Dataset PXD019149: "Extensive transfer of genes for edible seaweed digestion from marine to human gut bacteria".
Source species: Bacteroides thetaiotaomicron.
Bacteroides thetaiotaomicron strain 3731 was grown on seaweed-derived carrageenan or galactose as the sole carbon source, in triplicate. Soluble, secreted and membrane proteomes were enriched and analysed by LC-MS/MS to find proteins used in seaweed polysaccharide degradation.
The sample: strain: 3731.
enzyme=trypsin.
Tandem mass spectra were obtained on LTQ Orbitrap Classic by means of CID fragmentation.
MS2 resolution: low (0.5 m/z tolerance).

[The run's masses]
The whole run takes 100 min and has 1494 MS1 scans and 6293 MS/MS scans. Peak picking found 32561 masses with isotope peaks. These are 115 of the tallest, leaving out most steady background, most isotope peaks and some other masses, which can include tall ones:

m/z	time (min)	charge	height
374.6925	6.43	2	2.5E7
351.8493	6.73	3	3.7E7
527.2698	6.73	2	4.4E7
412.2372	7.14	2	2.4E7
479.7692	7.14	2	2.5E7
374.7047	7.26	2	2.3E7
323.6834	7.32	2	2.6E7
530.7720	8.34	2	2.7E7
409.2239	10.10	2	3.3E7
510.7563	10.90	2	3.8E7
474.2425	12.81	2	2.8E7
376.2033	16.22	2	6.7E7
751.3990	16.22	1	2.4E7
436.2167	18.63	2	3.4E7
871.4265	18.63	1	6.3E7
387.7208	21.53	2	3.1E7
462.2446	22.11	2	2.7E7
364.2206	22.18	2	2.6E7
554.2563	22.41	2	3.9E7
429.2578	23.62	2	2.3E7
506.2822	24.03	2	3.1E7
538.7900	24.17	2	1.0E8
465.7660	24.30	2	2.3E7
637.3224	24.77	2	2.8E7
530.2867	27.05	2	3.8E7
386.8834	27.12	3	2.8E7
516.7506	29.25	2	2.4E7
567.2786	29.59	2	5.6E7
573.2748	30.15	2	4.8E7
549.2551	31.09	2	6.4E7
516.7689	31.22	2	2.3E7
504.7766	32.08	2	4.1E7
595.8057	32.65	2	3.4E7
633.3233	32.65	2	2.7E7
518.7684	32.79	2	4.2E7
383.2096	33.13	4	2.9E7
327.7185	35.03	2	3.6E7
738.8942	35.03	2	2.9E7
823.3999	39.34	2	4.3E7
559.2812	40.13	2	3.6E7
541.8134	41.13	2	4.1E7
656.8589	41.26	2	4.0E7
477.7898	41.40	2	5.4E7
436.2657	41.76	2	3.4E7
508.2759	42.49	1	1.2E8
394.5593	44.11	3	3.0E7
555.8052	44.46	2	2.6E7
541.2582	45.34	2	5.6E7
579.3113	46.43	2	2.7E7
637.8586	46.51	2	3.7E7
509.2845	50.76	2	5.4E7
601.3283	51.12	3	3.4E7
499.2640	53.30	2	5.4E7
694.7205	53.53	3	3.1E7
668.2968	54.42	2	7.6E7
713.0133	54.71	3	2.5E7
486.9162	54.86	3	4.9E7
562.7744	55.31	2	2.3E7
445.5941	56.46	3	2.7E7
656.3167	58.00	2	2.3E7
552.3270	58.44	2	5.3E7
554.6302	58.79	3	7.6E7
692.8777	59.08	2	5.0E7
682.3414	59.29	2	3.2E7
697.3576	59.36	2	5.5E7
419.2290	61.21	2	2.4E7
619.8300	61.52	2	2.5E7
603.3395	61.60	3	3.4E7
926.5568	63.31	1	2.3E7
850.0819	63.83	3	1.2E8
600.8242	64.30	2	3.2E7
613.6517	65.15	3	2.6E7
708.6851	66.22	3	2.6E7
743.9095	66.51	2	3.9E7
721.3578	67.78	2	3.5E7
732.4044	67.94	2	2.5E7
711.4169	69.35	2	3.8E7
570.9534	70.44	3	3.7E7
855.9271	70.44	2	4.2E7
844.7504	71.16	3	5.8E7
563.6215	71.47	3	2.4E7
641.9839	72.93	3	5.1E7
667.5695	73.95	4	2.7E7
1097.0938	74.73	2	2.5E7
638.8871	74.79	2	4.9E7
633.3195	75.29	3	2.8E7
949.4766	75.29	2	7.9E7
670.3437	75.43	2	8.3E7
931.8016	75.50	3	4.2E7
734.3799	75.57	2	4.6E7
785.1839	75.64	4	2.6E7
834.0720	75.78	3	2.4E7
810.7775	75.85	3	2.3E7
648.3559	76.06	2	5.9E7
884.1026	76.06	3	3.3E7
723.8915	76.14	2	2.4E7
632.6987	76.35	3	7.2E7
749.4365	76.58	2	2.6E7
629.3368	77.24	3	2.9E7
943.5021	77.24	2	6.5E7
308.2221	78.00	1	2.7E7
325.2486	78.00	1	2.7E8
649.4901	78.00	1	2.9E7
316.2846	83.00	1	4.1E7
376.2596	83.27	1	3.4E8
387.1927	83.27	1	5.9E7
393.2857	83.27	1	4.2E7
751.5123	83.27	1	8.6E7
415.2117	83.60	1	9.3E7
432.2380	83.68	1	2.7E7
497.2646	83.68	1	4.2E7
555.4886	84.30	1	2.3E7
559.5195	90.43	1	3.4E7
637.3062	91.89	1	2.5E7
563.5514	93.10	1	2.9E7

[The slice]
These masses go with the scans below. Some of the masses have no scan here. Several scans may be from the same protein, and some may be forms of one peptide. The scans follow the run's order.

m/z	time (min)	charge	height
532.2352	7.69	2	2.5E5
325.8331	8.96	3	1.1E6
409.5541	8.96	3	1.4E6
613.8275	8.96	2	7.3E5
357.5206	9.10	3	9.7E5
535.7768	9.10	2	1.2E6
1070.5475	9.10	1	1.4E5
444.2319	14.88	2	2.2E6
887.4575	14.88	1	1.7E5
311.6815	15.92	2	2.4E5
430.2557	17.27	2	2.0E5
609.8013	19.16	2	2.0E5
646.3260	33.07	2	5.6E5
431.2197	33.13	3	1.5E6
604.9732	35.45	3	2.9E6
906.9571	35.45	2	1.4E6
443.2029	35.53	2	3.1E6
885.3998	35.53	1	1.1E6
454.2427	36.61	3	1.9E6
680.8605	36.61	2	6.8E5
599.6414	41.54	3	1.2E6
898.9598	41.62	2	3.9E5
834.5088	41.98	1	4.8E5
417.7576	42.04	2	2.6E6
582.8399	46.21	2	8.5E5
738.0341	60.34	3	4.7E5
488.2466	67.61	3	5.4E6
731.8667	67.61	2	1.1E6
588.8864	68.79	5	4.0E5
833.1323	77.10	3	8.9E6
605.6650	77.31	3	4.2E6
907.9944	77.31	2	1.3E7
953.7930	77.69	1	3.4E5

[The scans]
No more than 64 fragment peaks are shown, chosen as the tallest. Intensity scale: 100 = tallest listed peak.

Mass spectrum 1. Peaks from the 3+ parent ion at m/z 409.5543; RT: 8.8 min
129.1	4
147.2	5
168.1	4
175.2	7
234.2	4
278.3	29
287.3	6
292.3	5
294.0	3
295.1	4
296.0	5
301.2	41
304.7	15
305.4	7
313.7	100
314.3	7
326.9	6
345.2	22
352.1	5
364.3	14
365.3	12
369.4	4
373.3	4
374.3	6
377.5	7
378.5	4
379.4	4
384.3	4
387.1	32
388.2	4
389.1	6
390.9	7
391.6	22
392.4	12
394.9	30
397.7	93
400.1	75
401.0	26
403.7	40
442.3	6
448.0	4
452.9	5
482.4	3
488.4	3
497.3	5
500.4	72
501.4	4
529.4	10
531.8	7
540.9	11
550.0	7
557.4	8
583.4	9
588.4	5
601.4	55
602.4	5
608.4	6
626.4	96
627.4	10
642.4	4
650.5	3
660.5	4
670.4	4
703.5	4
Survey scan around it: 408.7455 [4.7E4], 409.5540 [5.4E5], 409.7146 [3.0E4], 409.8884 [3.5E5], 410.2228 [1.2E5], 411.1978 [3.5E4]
Peptide call: RTELTPSHASK 0.99
Protein: MarR family transcriptional regulator (GAN75_21710, A0A7J5JKD1)
Ion assignments:
147.2 → y1
234.2 → y2
442.3 → y4
529.4 → y5
626.4 → y6
313.7 → y6++
364.3 → y7++
387.1 → b3
500.4 → b4
601.4 → b5
301.2 → b5++
540.9 → b10++
287.3 → y3-H2O
304.7 → y6-H2O++
482.4 → b4-H2O
583.4 → b5-H2O
403.7 → precursor-H2O+++
388.2 → b3 isotope
501.4 → b4 isotope
602.4 → b5 isotope
627.4 → y6 isotope

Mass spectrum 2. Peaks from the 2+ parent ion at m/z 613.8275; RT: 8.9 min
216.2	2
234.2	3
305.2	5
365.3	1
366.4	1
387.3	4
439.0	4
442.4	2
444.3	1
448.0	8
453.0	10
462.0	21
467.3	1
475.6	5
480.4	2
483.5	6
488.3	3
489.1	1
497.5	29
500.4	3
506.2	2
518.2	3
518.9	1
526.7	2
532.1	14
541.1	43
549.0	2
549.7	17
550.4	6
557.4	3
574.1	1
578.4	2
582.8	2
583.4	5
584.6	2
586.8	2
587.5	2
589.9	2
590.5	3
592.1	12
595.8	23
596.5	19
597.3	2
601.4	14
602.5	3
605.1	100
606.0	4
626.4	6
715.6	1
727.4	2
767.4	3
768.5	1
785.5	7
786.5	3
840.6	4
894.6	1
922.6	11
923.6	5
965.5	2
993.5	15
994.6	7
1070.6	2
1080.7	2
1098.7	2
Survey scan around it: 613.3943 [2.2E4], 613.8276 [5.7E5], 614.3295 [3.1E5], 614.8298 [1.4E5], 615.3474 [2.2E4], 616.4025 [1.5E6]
The same neutral mass as scan 1, in a different charge state and at about the same time. Shared peaks include scan 1's b3, b4, b5, b10++, y2, y4 and y6.
Peptide call: RTELTPSHASK 0.99
Protein: MarR family transcriptional regulator (GAN75_21710, A0A7J5JKD1)
Ion assignments:
234.2 → y2
305.2 → y3
442.4 → y4
626.4 → y6
840.6 → y8
1070.6 → y10
387.3 → b3
500.4 → b4
601.4 → b5
785.5 → b7
922.6 → b8
462.0 → b8++
993.5 → b9
497.5 → b9++
541.1 → b10++
583.4 → b5-H2O
767.4 → b7-H2O
453.0 → b8-H2O++
532.1 → b10-H2O++
605.1 → precursor-H2O++
584.6 → b5-H2O isotope
602.5 → b5 isotope
786.5 → b7 isotope
923.6 → b8 isotope
994.6 → b9 isotope

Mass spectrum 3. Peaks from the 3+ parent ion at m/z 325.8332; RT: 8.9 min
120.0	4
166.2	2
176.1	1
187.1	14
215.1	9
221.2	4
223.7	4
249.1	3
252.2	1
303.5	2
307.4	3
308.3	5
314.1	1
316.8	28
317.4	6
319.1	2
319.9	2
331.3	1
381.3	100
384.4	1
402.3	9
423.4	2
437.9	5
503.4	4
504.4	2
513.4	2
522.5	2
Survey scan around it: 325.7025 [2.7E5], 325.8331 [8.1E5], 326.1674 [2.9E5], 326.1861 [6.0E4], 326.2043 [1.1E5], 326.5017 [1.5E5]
Peptide call: TLGEEDRR 0.75
Protein: MarR family transcriptional regulator (GAN75_21710, A0A7J5JKD1), if the peptide is right
Ion assignments:
223.7 → y3++
381.3 → y6++
437.9 → y7++
215.1 → b2
187.1 → a2

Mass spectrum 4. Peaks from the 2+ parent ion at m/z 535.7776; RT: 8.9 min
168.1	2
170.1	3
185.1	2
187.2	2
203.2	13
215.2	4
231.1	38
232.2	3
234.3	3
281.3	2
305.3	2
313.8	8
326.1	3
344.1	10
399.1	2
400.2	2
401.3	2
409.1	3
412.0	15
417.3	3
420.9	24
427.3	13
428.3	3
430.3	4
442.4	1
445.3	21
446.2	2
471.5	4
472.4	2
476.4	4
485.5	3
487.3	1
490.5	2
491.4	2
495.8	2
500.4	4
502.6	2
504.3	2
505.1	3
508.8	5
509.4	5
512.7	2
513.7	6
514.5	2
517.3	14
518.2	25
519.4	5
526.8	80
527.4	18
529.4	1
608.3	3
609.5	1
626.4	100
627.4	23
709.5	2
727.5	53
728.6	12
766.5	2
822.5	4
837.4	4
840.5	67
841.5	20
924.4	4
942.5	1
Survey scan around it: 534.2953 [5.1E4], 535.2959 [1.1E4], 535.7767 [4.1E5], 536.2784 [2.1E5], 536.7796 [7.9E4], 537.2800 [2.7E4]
Relative to scan 2, this peptide measures about 156.10 Da lighter. Recurring here: that scan's y2, y3, y6 and y8. Shifted by that mass: that scan's b3 to 231.1 (b2 here), b4 to 344.1 (b3 here), b5 to 445.3 (b4 here), b8 to 766.5 (b7 here), b9 to 837.4 (b8 here).
Peptide call: TELTPSHASK 0.99
Protein: MarR family transcriptional regulator (GAN75_21710, A0A7J5JKD1)
Ion assignments:
234.3 → y2
305.3 → y3
626.4 → y6
313.8 → y6++
727.5 → y7
840.5 → y8
420.9 → y8++
231.1 → b2
344.1 → b3
445.3 → b4
766.5 → b7
837.4 → b8
924.4 → b9
608.3 → y6-H2O
709.5 → y7-H2O
822.5 → y8-H2O
412.0 → y8-H2O++
326.1 → b3-H2O
427.3 → b4-H2O
203.2 → a2
417.3 → a4
526.8 → precursor-H2O++
428.3 → b4-H2O isotope
446.2 → b4 isotope
627.4 → y6 isotope
728.6 → y7 isotope
841.5 → y8 isotope

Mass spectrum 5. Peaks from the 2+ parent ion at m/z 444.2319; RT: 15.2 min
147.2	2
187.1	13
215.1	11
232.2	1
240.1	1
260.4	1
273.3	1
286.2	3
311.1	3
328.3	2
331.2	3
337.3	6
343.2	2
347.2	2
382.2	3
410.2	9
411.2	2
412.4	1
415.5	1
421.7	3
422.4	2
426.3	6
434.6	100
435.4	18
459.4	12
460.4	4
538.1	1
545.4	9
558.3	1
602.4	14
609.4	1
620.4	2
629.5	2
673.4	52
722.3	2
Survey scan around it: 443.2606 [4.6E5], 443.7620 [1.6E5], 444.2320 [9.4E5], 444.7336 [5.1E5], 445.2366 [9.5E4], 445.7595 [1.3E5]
Peptide call: TLAGPTN[+0.9840]GR 0.98
Protein: nucleoside-diphosphate kinase (ndk, A0A0P0F5Q1)
Ion assignments:
545.4 → y5
602.4 → y6
673.4 → y7
337.3 → y7++
215.1 → b2
286.2 → b3
422.4 → b5-H2O
187.1 → a2

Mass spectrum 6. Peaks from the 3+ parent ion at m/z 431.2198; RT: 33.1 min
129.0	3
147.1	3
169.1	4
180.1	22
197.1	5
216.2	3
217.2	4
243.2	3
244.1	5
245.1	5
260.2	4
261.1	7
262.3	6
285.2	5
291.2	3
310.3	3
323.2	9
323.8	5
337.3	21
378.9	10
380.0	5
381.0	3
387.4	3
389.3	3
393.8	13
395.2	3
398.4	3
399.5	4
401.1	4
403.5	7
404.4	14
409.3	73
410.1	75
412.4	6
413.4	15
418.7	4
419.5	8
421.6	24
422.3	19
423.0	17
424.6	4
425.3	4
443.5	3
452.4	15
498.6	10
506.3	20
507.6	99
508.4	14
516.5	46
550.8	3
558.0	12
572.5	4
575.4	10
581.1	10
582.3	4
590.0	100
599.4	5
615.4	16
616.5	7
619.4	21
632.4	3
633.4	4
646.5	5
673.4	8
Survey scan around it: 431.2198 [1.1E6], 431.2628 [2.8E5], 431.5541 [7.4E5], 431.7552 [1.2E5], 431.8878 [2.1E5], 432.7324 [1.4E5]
Peptide call: LM[+15.9949]QFHLSQSGK 0.99
Protein: MarR family transcriptional regulator (GAN75_21710, A0A7J5JKD1)
Ion assignments:
147.1 → y1
291.2 → y3
419.5 → y4
506.3 → y5
619.4 → y6
310.3 → y6++
378.9 → y7++
452.4 → y8++
516.5 → y9++
590.0 → y10++
261.1 → b2
389.3 → b3
673.4 → b5
337.3 → b5++
581.1 → y10-H2O++
393.8 → b6++ or y10+++

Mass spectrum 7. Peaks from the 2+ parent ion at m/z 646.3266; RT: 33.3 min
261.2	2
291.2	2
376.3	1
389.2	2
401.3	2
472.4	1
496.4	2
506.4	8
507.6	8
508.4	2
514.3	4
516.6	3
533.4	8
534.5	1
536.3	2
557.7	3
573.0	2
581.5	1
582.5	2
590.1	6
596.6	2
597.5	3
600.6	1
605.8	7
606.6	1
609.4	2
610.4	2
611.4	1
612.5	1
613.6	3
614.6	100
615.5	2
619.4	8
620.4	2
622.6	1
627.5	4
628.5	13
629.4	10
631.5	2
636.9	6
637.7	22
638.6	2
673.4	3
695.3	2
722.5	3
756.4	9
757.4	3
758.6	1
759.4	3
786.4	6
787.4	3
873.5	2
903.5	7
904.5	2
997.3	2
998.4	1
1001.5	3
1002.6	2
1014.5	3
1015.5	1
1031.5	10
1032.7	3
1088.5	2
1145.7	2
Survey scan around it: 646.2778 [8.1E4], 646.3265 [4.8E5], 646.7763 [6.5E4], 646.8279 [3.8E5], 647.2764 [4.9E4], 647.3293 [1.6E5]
The same neutral mass as scan 6, at another charge and at about the same time. Shared peaks include that scan's b5, y3, y5, y6 and y10++.
Peptide call: LM[+15.9949]QFHLSQSGK 0.99
Protein: MarR family transcriptional regulator (GAN75_21710, A0A7J5JKD1)
Ion assignments:
291.2 → y3
506.4 → y5
619.4 → y6
756.4 → y7
903.5 → y8
1031.5 → y9
590.1 → y10++
673.4 → b5
786.4 → b6
873.5 → b7
1001.5 → b8
1014.5 → y9-NH3
620.4 → y6 isotope
757.4 → y7 isotope
787.4 → b6 isotope
904.5 → y8 isotope
1002.6 → b8 isotope
1015.5 → y9-NH3 isotope
1032.7 → y9 isotope

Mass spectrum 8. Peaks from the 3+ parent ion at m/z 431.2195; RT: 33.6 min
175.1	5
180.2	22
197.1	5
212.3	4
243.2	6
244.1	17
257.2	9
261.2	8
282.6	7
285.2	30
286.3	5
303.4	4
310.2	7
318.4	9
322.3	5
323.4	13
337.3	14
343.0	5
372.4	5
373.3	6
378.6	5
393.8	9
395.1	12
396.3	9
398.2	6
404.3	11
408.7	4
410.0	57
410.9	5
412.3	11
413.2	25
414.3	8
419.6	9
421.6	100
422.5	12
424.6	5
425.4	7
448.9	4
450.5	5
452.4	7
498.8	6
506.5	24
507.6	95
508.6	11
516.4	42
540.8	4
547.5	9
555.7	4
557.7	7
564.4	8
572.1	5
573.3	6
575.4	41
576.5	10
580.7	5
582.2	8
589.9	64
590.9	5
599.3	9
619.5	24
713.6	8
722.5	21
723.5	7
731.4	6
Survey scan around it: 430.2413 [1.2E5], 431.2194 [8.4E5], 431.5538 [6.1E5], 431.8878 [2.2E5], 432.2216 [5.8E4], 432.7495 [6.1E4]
Same precursor as scan 6. The peaks in common include that scan's b2, b5++, y6, y6++, y8++, y9++ and y10++.
Peptide call: LM[+15.9949]QFHLSQSGK 0.99
Protein: MarR family transcriptional regulator (GAN75_21710, A0A7J5JKD1)
Ion assignments:
619.5 → y6
310.2 → y6++
452.4 → y8++
516.4 → y9++
589.9 → y10++
261.2 → b2
337.3 → b5++
573.3 → b10++
393.8 → b6++ or y10+++

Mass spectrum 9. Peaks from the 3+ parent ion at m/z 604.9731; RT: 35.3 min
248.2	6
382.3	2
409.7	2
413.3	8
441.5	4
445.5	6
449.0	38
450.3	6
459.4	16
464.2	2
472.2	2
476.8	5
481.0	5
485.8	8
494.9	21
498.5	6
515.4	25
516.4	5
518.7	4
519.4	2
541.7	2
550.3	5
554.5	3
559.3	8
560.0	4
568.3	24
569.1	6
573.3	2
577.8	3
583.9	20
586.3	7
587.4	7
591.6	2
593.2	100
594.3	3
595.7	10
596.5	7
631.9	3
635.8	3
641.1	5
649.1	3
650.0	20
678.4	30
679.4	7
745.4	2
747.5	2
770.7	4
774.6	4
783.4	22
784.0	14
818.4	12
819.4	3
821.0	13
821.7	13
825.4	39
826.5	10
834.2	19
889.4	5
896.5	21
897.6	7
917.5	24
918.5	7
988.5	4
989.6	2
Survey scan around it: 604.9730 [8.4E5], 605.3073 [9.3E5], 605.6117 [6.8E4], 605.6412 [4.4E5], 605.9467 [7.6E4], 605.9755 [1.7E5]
Peptide call: ATTDKTEAVAM[+15.9949]YPGITK 0.99
Protein: Small ribosomal subunit protein bS20 (rpsT, A0A139KS87)
Ion assignments:
248.2 → y2
515.4 → y5
678.4 → y6
825.4 → y7
413.3 → y7++
896.5 → y8
449.0 → y8++
821.0 → y15++
818.4 → b8
409.7 → b8++
917.5 → b9
459.4 → b9++
988.5 → b10
494.9 → b10++
568.3 → b11++
650.0 → b12++
783.4 → b15++
834.2 → b16++
516.4 → y5 isotope
679.4 → y6 isotope
819.4 → b8 isotope
826.5 → y7 isotope
897.6 → y8 isotope
918.5 → b9 isotope
989.6 → b10 isotope

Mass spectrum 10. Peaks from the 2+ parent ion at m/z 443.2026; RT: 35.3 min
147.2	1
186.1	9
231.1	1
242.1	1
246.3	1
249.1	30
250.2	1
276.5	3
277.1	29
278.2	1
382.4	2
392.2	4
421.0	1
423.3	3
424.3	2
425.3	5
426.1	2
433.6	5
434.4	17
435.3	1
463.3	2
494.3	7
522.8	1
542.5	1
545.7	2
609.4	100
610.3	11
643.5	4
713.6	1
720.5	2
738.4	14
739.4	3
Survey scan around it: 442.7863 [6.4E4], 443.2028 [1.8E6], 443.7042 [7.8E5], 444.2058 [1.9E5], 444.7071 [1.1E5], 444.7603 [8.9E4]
Peptide call: FEDAFEK 0.99
Protein: MarR family transcriptional regulator (GAN75_21710, A0A7J5JKD1)
Ion assignments:
147.2 → y1
423.3 → y3
494.3 → y4
609.4 → y5
738.4 → y6
277.1 → b2
392.2 → b3
463.3 → b4
610.3 → b5
739.4 → b6
249.1 → a2
434.4 → precursor-H2O++

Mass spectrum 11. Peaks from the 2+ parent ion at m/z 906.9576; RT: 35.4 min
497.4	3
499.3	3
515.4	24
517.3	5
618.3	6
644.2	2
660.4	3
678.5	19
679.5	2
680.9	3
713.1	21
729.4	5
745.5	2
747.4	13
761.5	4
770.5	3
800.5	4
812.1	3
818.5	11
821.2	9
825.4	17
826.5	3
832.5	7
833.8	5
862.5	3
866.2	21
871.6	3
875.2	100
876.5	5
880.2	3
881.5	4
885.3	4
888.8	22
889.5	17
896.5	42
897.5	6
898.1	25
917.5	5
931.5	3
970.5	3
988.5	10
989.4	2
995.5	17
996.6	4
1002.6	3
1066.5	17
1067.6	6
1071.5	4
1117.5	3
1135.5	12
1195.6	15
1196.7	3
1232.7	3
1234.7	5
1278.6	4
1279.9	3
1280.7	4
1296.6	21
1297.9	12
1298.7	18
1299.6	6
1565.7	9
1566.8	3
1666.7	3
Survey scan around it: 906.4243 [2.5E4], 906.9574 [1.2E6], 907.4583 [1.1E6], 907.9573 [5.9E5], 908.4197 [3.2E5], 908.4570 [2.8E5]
Same neutral mass as scan 9, at another charge and at about the same time. Shared peaks include scan 9's b8, b9, b10, y5, y6, y7, y8 and y15++.
Peptide call: ATTDKTEAVAM[+15.9949]YPGITK 0.99
Protein: Small ribosomal subunit protein bS20 (rpsT, A0A139KS87)
Ion assignments:
515.4 → y5
678.5 → y6
825.4 → y7
896.5 → y8
995.5 → y9
1066.5 → y10
1195.6 → y11
1296.6 → y12
713.1 → y13++
770.5 → y14++
821.2 → y15++
871.6 → y16++
517.3 → b5
618.3 → b6
747.4 → b7
818.5 → b8
917.5 → b9
988.5 → b10
1135.5 → b11
1298.7 → b12
1565.7 → b15
1666.7 → b16
497.4 → y5-H2O
660.4 → y6-H2O
1278.6 → y12-H2O
499.3 → b5-H2O
729.4 → b7-H2O
800.5 → b8-H2O
970.5 → b10-H2O
1117.5 → b11-H2O
1280.7 → b12-H2O
898.1 → precursor-H2O++
679.5 → y6 isotope
826.5 → y7 isotope
897.5 → y8 isotope
989.4 → b10 isotope
996.6 → y9 isotope
1067.6 → y10 isotope
1196.7 → y11 isotope
1299.6 → b12 isotope
1566.8 → b15 isotope

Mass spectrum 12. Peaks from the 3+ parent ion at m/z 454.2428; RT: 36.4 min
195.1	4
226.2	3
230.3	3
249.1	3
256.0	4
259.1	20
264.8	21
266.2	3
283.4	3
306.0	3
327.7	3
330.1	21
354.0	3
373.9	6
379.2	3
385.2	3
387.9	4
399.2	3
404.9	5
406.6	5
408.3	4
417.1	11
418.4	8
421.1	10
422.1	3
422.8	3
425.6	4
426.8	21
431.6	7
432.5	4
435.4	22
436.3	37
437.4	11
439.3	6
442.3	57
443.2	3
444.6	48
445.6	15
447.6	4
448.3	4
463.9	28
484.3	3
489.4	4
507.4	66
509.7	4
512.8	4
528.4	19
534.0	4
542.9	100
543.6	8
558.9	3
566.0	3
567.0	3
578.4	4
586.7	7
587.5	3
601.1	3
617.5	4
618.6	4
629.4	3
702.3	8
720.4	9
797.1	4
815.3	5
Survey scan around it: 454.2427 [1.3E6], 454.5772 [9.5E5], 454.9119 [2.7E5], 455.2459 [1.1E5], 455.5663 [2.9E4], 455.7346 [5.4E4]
Peptide call: EM[+15.9949]ASN[+0.9840]GLIPGVKK 0.90
Protein: Small ribosomal subunit protein uS14 (rpsN, Q8A489)
Ion assignments:
528.4 → y5
264.8 → y5++
463.9 → y9++
507.4 → y10++
542.9 → y11++
435.4 → b4
720.4 → b7
259.1 → b2-H2O
330.1 → b3-H2O
417.1 → b8++ or b4-H2O

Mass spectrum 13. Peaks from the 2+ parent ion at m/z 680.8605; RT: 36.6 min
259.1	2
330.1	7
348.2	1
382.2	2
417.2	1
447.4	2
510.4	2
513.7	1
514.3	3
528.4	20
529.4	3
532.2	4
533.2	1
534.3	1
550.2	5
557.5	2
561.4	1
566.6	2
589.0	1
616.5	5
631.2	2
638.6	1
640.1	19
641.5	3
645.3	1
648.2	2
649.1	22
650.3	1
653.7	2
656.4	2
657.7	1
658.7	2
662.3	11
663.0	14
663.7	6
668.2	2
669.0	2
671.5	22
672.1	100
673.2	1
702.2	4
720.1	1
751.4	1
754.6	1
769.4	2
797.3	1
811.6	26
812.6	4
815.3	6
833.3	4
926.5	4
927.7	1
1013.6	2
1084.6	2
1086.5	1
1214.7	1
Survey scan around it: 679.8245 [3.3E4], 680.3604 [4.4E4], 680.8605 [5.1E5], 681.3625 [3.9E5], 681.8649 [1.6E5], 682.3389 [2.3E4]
Peptide call: EM[+15.9949]ASN[+0.9840]GLIPGVKK 0.99
Protein: Small ribosomal subunit protein uS14 (rpsN, Q8A489)
Ion assignments:
528.4 → y5
641.5 → y6
811.6 → y8
926.5 → y9
1013.6 → y10
1084.6 → y11
616.5 → y12++
550.2 → b5
833.3 → b8
510.4 → y5-H2O
259.1 → b2-H2O
330.1 → b3-H2O
532.2 → b5-H2O
702.2 → b7-H2O
815.3 → b8-H2O
672.1 → precursor-H2O++
529.4 → y5 isotope
812.6 → y8 isotope
927.7 → y9 isotope

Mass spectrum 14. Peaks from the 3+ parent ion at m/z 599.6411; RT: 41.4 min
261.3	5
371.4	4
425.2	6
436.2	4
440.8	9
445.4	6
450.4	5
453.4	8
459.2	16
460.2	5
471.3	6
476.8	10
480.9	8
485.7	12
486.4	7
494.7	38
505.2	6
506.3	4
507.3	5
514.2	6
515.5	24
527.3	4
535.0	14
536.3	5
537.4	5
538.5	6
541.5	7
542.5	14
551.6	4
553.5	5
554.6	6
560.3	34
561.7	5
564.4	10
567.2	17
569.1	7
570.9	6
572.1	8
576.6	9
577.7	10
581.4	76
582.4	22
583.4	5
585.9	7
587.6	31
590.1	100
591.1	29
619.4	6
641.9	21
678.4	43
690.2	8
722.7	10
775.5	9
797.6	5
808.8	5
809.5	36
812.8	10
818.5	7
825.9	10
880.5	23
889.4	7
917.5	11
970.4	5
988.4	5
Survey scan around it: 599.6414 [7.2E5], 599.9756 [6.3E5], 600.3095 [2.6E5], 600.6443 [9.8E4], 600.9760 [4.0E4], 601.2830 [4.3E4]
Against scan 9, the neutral mass is about 16.00 Da lighter. The peaks in common include that scan's b8, b9, b9++, b10++, y5 and y6. Shifted by that mass, divided by the ion's charge: scan 9's b11++ to 560.3, b12++ to 641.9, b15++ to 775.5, b16++ to 825.9, y7 to 809.5.
Peptide call: ATTDKTEAVAMYPGITK 0.99
Protein: Small ribosomal subunit protein bS20 (rpsT, A0A139KS87)
Ion assignments:
515.5 → y5
678.4 → y6
809.5 → y7
880.5 → y8
440.8 → y8++
590.1 → y11++
812.8 → y15++
542.5 → y15+++
818.5 → b8
917.5 → b9
459.2 → b9++
494.7 → b10++
560.3 → b11++
641.9 → b12++
690.2 → b13++
775.5 → b15++
825.9 → b16++
581.4 → y11-H2O++
485.7 → b10-H2O++

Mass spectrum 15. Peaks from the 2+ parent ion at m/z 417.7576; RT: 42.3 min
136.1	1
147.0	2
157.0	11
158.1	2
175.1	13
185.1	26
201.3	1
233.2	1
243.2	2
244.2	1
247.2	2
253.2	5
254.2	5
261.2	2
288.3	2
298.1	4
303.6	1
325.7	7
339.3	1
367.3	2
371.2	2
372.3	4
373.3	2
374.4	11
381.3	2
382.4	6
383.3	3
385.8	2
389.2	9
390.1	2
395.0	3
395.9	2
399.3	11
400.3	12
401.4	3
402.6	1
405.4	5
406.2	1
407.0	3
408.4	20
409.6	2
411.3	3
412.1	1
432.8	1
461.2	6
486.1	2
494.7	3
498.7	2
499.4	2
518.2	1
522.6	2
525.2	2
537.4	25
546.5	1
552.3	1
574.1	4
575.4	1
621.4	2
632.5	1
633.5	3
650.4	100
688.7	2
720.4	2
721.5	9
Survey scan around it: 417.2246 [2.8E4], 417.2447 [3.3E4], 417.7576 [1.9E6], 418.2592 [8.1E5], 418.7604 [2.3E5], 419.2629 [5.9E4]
Peptide call: LALYINK 0.99
Protein: Small ribosomal subunit protein bS20 (rpsT, A0A139KS87)
Ion assignments:
261.2 → y2
374.4 → y3
537.4 → y4
650.4 → y5
325.7 → y5++
721.5 → y6
185.1 → b2
298.1 → b3
461.2 → b4
157.0 → a2

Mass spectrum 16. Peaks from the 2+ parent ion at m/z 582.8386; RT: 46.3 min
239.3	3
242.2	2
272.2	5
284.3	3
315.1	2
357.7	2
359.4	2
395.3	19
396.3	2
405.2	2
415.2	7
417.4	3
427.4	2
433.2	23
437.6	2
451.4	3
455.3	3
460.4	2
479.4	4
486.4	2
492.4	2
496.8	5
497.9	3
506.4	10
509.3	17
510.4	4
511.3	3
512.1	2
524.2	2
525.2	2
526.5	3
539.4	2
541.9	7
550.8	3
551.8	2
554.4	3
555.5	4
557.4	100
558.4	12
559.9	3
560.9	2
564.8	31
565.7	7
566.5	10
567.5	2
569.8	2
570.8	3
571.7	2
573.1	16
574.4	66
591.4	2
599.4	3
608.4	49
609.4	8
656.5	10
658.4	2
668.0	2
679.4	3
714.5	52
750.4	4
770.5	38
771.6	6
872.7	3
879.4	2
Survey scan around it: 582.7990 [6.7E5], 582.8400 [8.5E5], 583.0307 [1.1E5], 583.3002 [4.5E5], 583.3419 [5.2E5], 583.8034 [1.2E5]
Peptide call: not identified

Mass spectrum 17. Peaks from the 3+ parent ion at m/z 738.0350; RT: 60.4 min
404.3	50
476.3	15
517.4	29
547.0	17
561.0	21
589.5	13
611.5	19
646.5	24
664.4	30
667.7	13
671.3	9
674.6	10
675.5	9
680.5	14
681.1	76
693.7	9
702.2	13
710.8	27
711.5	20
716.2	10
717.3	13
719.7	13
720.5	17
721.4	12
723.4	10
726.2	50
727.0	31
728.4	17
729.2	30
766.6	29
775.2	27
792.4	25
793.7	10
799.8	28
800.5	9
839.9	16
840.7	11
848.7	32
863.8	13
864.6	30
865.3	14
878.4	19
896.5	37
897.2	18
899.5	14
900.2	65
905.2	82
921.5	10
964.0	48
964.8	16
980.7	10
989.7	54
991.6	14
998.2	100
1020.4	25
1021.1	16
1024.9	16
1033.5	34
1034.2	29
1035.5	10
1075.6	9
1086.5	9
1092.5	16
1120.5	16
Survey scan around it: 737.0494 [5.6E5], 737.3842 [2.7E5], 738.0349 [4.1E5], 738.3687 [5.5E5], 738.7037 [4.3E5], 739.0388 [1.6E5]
Peptide call: unidentified

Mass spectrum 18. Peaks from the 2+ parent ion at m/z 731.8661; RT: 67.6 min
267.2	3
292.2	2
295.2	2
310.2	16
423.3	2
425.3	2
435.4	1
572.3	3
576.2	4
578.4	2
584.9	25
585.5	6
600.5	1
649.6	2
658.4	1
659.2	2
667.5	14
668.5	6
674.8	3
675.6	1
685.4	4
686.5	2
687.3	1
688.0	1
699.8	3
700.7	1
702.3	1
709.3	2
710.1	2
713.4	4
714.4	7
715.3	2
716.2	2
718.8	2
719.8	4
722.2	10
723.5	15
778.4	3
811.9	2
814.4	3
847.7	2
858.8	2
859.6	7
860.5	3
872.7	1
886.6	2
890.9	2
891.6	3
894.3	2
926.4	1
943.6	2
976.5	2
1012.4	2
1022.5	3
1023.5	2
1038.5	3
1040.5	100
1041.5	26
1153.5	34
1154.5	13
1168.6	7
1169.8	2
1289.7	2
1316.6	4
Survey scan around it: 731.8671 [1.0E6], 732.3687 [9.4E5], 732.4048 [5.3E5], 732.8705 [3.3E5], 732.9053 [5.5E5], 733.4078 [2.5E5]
Peptide call: FFKPEEIFDYK 0.99
Protein: nucleoside-diphosphate kinase (ndk, A0A0P0F5Q1)
Ion assignments:
310.2 → y2
572.3 → y4
685.4 → y5
814.4 → y6
1040.5 → y8
1168.6 → y9
584.9 → y9++
295.2 → b2
778.4 → b6
891.6 → b7
1038.5 → b8
1153.5 → b9
1316.6 → b10
1022.5 → y8-H2O
267.2 → a2
686.5 → y5 isotope
1041.5 → y8 isotope
1154.5 → b9 isotope
1169.8 → y9 isotope

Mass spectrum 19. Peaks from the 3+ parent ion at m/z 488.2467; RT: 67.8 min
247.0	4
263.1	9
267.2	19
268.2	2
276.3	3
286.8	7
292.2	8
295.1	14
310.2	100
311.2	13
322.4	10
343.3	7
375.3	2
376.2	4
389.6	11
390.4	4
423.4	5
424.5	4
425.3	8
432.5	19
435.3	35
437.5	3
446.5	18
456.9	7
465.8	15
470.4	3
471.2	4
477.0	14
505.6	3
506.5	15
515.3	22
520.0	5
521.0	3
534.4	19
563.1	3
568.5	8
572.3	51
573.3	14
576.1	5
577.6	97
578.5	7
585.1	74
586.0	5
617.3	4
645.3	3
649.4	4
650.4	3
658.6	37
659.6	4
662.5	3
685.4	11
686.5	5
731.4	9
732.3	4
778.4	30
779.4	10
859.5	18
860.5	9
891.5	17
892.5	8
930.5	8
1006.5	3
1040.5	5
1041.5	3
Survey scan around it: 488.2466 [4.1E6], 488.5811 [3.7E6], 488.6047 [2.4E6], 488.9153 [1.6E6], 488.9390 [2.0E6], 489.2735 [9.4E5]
The same neutral mass as scan 18, at another charge and at about the same time. Recurring here: scan 18's b2, b6, b7, y2, y4, y5, y8 and y9++.
Peptide call: FFKPEEIFDYK 0.99
Protein: nucleoside-diphosphate kinase (ndk, A0A0P0F5Q1)
Ion assignments:
310.2 → y2
425.3 → y3
572.3 → y4
685.4 → y5
343.3 → y5++
1040.5 → y8
585.1 → y9++
295.1 → b2
649.4 → b5
778.4 → b6
389.6 → b6++
891.5 → b7
446.5 → b7++
520.0 → b8++
577.6 → b9++
292.2 → y2-H2O
267.2 → a2
658.6 → y10++ or b10++
573.3 → y4 isotope
686.5 → y5 isotope
779.4 → b6 isotope
892.5 → b7 isotope
1041.5 → y8 isotope

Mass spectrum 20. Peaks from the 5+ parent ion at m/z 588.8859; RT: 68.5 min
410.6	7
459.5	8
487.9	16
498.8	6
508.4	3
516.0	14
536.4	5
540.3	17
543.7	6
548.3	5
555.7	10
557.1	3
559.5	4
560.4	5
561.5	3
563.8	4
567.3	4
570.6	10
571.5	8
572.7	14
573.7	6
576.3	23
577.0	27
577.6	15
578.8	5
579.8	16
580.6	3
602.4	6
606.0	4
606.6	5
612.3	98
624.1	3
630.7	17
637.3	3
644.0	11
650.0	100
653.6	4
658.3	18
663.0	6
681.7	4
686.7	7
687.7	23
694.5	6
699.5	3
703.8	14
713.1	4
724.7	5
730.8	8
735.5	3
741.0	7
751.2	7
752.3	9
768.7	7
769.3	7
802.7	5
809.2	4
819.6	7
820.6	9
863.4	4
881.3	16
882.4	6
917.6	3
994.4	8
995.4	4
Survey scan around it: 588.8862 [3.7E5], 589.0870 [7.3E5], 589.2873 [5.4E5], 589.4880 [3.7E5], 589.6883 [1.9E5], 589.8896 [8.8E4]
Peptide call: M[+15.9949]M[+15.9949]QLTDELLSEHYAHLSSKPFFQR 0.99
Protein: nucleoside-diphosphate kinase (ndk, A0A0P0F5Q1)
Ion assignments:
540.3 → y13+++
612.3 → y15+++
650.0 → y16+++
687.7 → y17+++
637.3 → b5
752.3 → b6
881.3 → b7
994.4 → b8
882.4 → b7 isotope
995.4 → b8 isotope

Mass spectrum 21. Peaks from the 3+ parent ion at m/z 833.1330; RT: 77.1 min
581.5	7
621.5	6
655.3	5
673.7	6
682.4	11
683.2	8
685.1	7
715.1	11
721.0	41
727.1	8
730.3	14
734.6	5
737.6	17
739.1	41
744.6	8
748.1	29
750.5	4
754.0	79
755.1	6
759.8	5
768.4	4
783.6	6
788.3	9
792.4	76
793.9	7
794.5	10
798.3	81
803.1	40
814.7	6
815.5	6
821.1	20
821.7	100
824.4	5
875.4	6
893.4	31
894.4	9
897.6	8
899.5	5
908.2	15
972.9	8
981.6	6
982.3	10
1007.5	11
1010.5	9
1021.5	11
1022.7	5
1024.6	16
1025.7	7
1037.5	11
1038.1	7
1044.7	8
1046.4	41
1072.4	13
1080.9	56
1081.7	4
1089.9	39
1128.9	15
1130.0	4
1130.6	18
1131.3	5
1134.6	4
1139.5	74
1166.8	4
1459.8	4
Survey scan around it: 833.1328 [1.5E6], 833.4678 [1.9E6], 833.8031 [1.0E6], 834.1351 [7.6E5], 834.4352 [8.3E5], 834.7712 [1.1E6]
Peptide call: QLALEKVEIPELLKPLFESVDS 0.99
Protein: MarR family transcriptional regulator (GAN75_21710, A0A7J5JKD1)
Ion assignments:
893.4 → y8
1021.5 → y9
1134.6 → y10
737.6 → y13++
1128.9 → y20++
1024.6 → b9
682.4 → b12++
739.1 → b13++
803.1 → b14++
981.6 → b17++
1046.4 → b18++
1089.9 → b19++
1139.5 → b20++
798.3 → b21+++
875.4 → y8-H2O
1007.5 → b9-NH3
972.9 → b17-H2O++
730.3 → b13-H2O++ or b13-NH3++
908.2 → y16++ or b16++
1130.6 → b20-NH3++ or b20-H2O++
894.4 → y8 isotope
1022.7 → y9 isotope
1025.7 → b9 isotope

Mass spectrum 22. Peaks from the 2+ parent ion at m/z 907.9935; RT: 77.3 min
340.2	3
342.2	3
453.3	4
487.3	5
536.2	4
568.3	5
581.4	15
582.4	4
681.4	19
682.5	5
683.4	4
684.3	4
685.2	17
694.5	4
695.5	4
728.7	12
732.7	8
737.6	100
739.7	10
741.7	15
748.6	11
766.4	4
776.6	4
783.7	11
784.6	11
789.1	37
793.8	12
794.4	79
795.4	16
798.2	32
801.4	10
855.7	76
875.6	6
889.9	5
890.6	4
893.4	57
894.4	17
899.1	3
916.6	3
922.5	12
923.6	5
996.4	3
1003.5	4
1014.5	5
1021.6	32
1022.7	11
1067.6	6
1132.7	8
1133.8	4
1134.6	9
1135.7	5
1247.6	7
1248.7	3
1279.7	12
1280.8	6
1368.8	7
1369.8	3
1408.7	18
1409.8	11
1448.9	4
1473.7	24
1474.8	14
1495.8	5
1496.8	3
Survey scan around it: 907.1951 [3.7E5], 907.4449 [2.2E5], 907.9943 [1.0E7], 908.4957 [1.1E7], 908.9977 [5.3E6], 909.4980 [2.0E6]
Relative to scan 21, the neutral mass is about 682.40 Da lighter. The peaks in common include that scan's y8, y9, y10 and y13++. Shifted by that mass, divided by the ion's charge: that scan's b9 to 342.2 (b3 here), b19++ to 748.6 (b13++ here), b20++ to 798.2 (b14++ here).
Peptide call: VEIPELLKPLFESVDS 0.99
Protein: MarR family transcriptional regulator (GAN75_21710, A0A7J5JKD1)
Ion assignments:
536.2 → y5
893.4 → y8
1021.6 → y9
1134.6 → y10
1247.6 → y11
1473.7 → y13
737.6 → y13++
793.8 → y14++
342.2 → b3
568.3 → b5
681.4 → b6
794.4 → b7
922.5 → b8
1132.7 → b10
1279.7 → b11
1408.7 → b12
1495.8 → b13
748.6 → b13++
798.2 → b14++
855.7 → b15++
1003.5 → y9-H2O
776.6 → b7-H2O
789.1 → b14-H2O++
766.4 → a7
899.1 → precursor-H2O++
682.5 → b6 isotope
795.4 → b7 isotope
894.4 → y8 isotope
923.6 → b8 isotope
1022.7 → y9 isotope
1133.8 → b10 isotope
1135.7 → y10 isotope
1248.7 → y11 isotope
1280.8 → b11 isotope
1409.8 → b12 isotope
1474.8 → y13 isotope
1496.8 → b13 isotope

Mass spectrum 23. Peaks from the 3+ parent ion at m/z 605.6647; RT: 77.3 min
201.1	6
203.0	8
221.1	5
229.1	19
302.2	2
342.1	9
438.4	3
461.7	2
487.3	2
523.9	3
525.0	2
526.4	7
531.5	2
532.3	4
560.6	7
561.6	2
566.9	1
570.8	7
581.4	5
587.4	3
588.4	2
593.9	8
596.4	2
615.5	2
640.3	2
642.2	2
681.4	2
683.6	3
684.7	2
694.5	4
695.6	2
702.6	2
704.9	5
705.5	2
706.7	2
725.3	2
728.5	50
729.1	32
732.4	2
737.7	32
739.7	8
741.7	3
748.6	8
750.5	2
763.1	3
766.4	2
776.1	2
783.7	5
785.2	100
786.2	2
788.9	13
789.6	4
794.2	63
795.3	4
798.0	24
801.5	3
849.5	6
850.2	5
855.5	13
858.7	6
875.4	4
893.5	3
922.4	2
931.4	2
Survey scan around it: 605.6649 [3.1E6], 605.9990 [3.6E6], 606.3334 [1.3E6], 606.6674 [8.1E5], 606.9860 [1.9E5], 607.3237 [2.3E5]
Same neutral mass as scan 22, in a different charge state and at about the same time. The peaks in common include scan 22's b3, b6, b8, b13++, b14++, b15++ and y13++.
Peptide call: VEIPELLKPLFESVDS 0.99
Protein: MarR family transcriptional regulator (GAN75_21710, A0A7J5JKD1)
Ion assignments:
221.1 → y2
737.7 → y13++
229.1 → b2
342.1 → b3
681.4 → b6
922.4 → b8
461.7 → b8++
704.9 → b12++
748.6 → b13++
798.0 → b14++
855.5 → b15++
203.0 → y2-H2O
728.5 → y13-H2O++
788.9 → b14-H2O++
201.1 → a2
794.2 → y14++ or b7

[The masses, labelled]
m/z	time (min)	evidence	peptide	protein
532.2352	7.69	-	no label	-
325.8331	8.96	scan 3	TLGEEDRR (uncertain)	MarR family transcriptional regulator (A0A7J5JKD1), if the peptide is right
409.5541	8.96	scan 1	RTELTPSHASK	MarR family transcriptional regulator (A0A7J5JKD1)
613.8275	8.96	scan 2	RTELTPSHASK	MarR family transcriptional regulator (A0A7J5JKD1)
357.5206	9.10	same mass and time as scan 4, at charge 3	TELTPSHASK	MarR family transcriptional regulator (A0A7J5JKD1)
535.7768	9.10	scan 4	TELTPSHASK	MarR family transcriptional regulator (A0A7J5JKD1)
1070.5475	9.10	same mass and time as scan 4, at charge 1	TELTPSHASK	MarR family transcriptional regulator (A0A7J5JKD1)
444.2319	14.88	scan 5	TLAGPTN[+0.9840]GR	ndk
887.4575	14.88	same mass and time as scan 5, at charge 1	TLAGPTN[+0.9840]GR	ndk
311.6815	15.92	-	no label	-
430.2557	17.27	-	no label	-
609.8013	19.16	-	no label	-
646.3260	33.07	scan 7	LM[+15.9949]QFHLSQSGK	MarR family transcriptional regulator (A0A7J5JKD1)
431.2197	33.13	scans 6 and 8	LM[+15.9949]QFHLSQSGK	MarR family transcriptional regulator (A0A7J5JKD1)
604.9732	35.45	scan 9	ATTDKTEAVAM[+15.9949]YPGITK	rpsT
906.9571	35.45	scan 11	ATTDKTEAVAM[+15.9949]YPGITK	rpsT
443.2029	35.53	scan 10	FEDAFEK	MarR family transcriptional regulator (A0A7J5JKD1)
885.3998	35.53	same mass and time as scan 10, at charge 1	FEDAFEK	MarR family transcriptional regulator (A0A7J5JKD1)
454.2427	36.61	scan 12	EM[+15.9949]ASN[+0.9840]GLIPGVKK	rpsN
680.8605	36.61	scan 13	EM[+15.9949]ASN[+0.9840]GLIPGVKK	rpsN
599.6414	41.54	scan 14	ATTDKTEAVAMYPGITK	rpsT
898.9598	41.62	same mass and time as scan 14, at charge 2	ATTDKTEAVAMYPGITK	rpsT
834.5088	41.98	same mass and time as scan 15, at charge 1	LALYINK	rpsT
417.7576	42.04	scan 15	LALYINK	rpsT
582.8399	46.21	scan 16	no label	-
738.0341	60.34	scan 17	no label	-
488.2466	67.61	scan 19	FFKPEEIFDYK	ndk
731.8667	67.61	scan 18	FFKPEEIFDYK	ndk
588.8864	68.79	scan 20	M[+15.9949]M[+15.9949]QLTDELLSEHYAHLSSKPFFQR	ndk
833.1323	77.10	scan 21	QLALEKVEIPELLKPLFESVDS	MarR family transcriptional regulator (A0A7J5JKD1)
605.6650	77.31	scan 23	VEIPELLKPLFESVDS	MarR family transcriptional regulator (A0A7J5JKD1)
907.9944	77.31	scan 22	VEIPELLKPLFESVDS	MarR family transcriptional regulator (A0A7J5JKD1)
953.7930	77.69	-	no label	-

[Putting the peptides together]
- Scans 1, 2, 4, 6, 7, 8, 10, 21, 22 and 23: 6 peptides of MarR family transcriptional regulator (GAN75_21710, A0A7J5JKD1). These scans cover residues 17-23, 54-64, 86-96 and 101-122 of its 122 residues. Scan 3 may belong here too.
- Scans 5, 18, 19 and 20: 3 peptides of nucleoside-diphosphate kinase (ndk, A0A0P0F5Q1). These scans cover residues 38-61, 87-95 and 131-141 of its 154 residues.
- Scans 9, 11, 14 and 15: 2 peptides of Small ribosomal subunit protein bS20 (rpsT, A0A139KS87). These scans cover residues 37-53 and 76-82 of its 84 residues.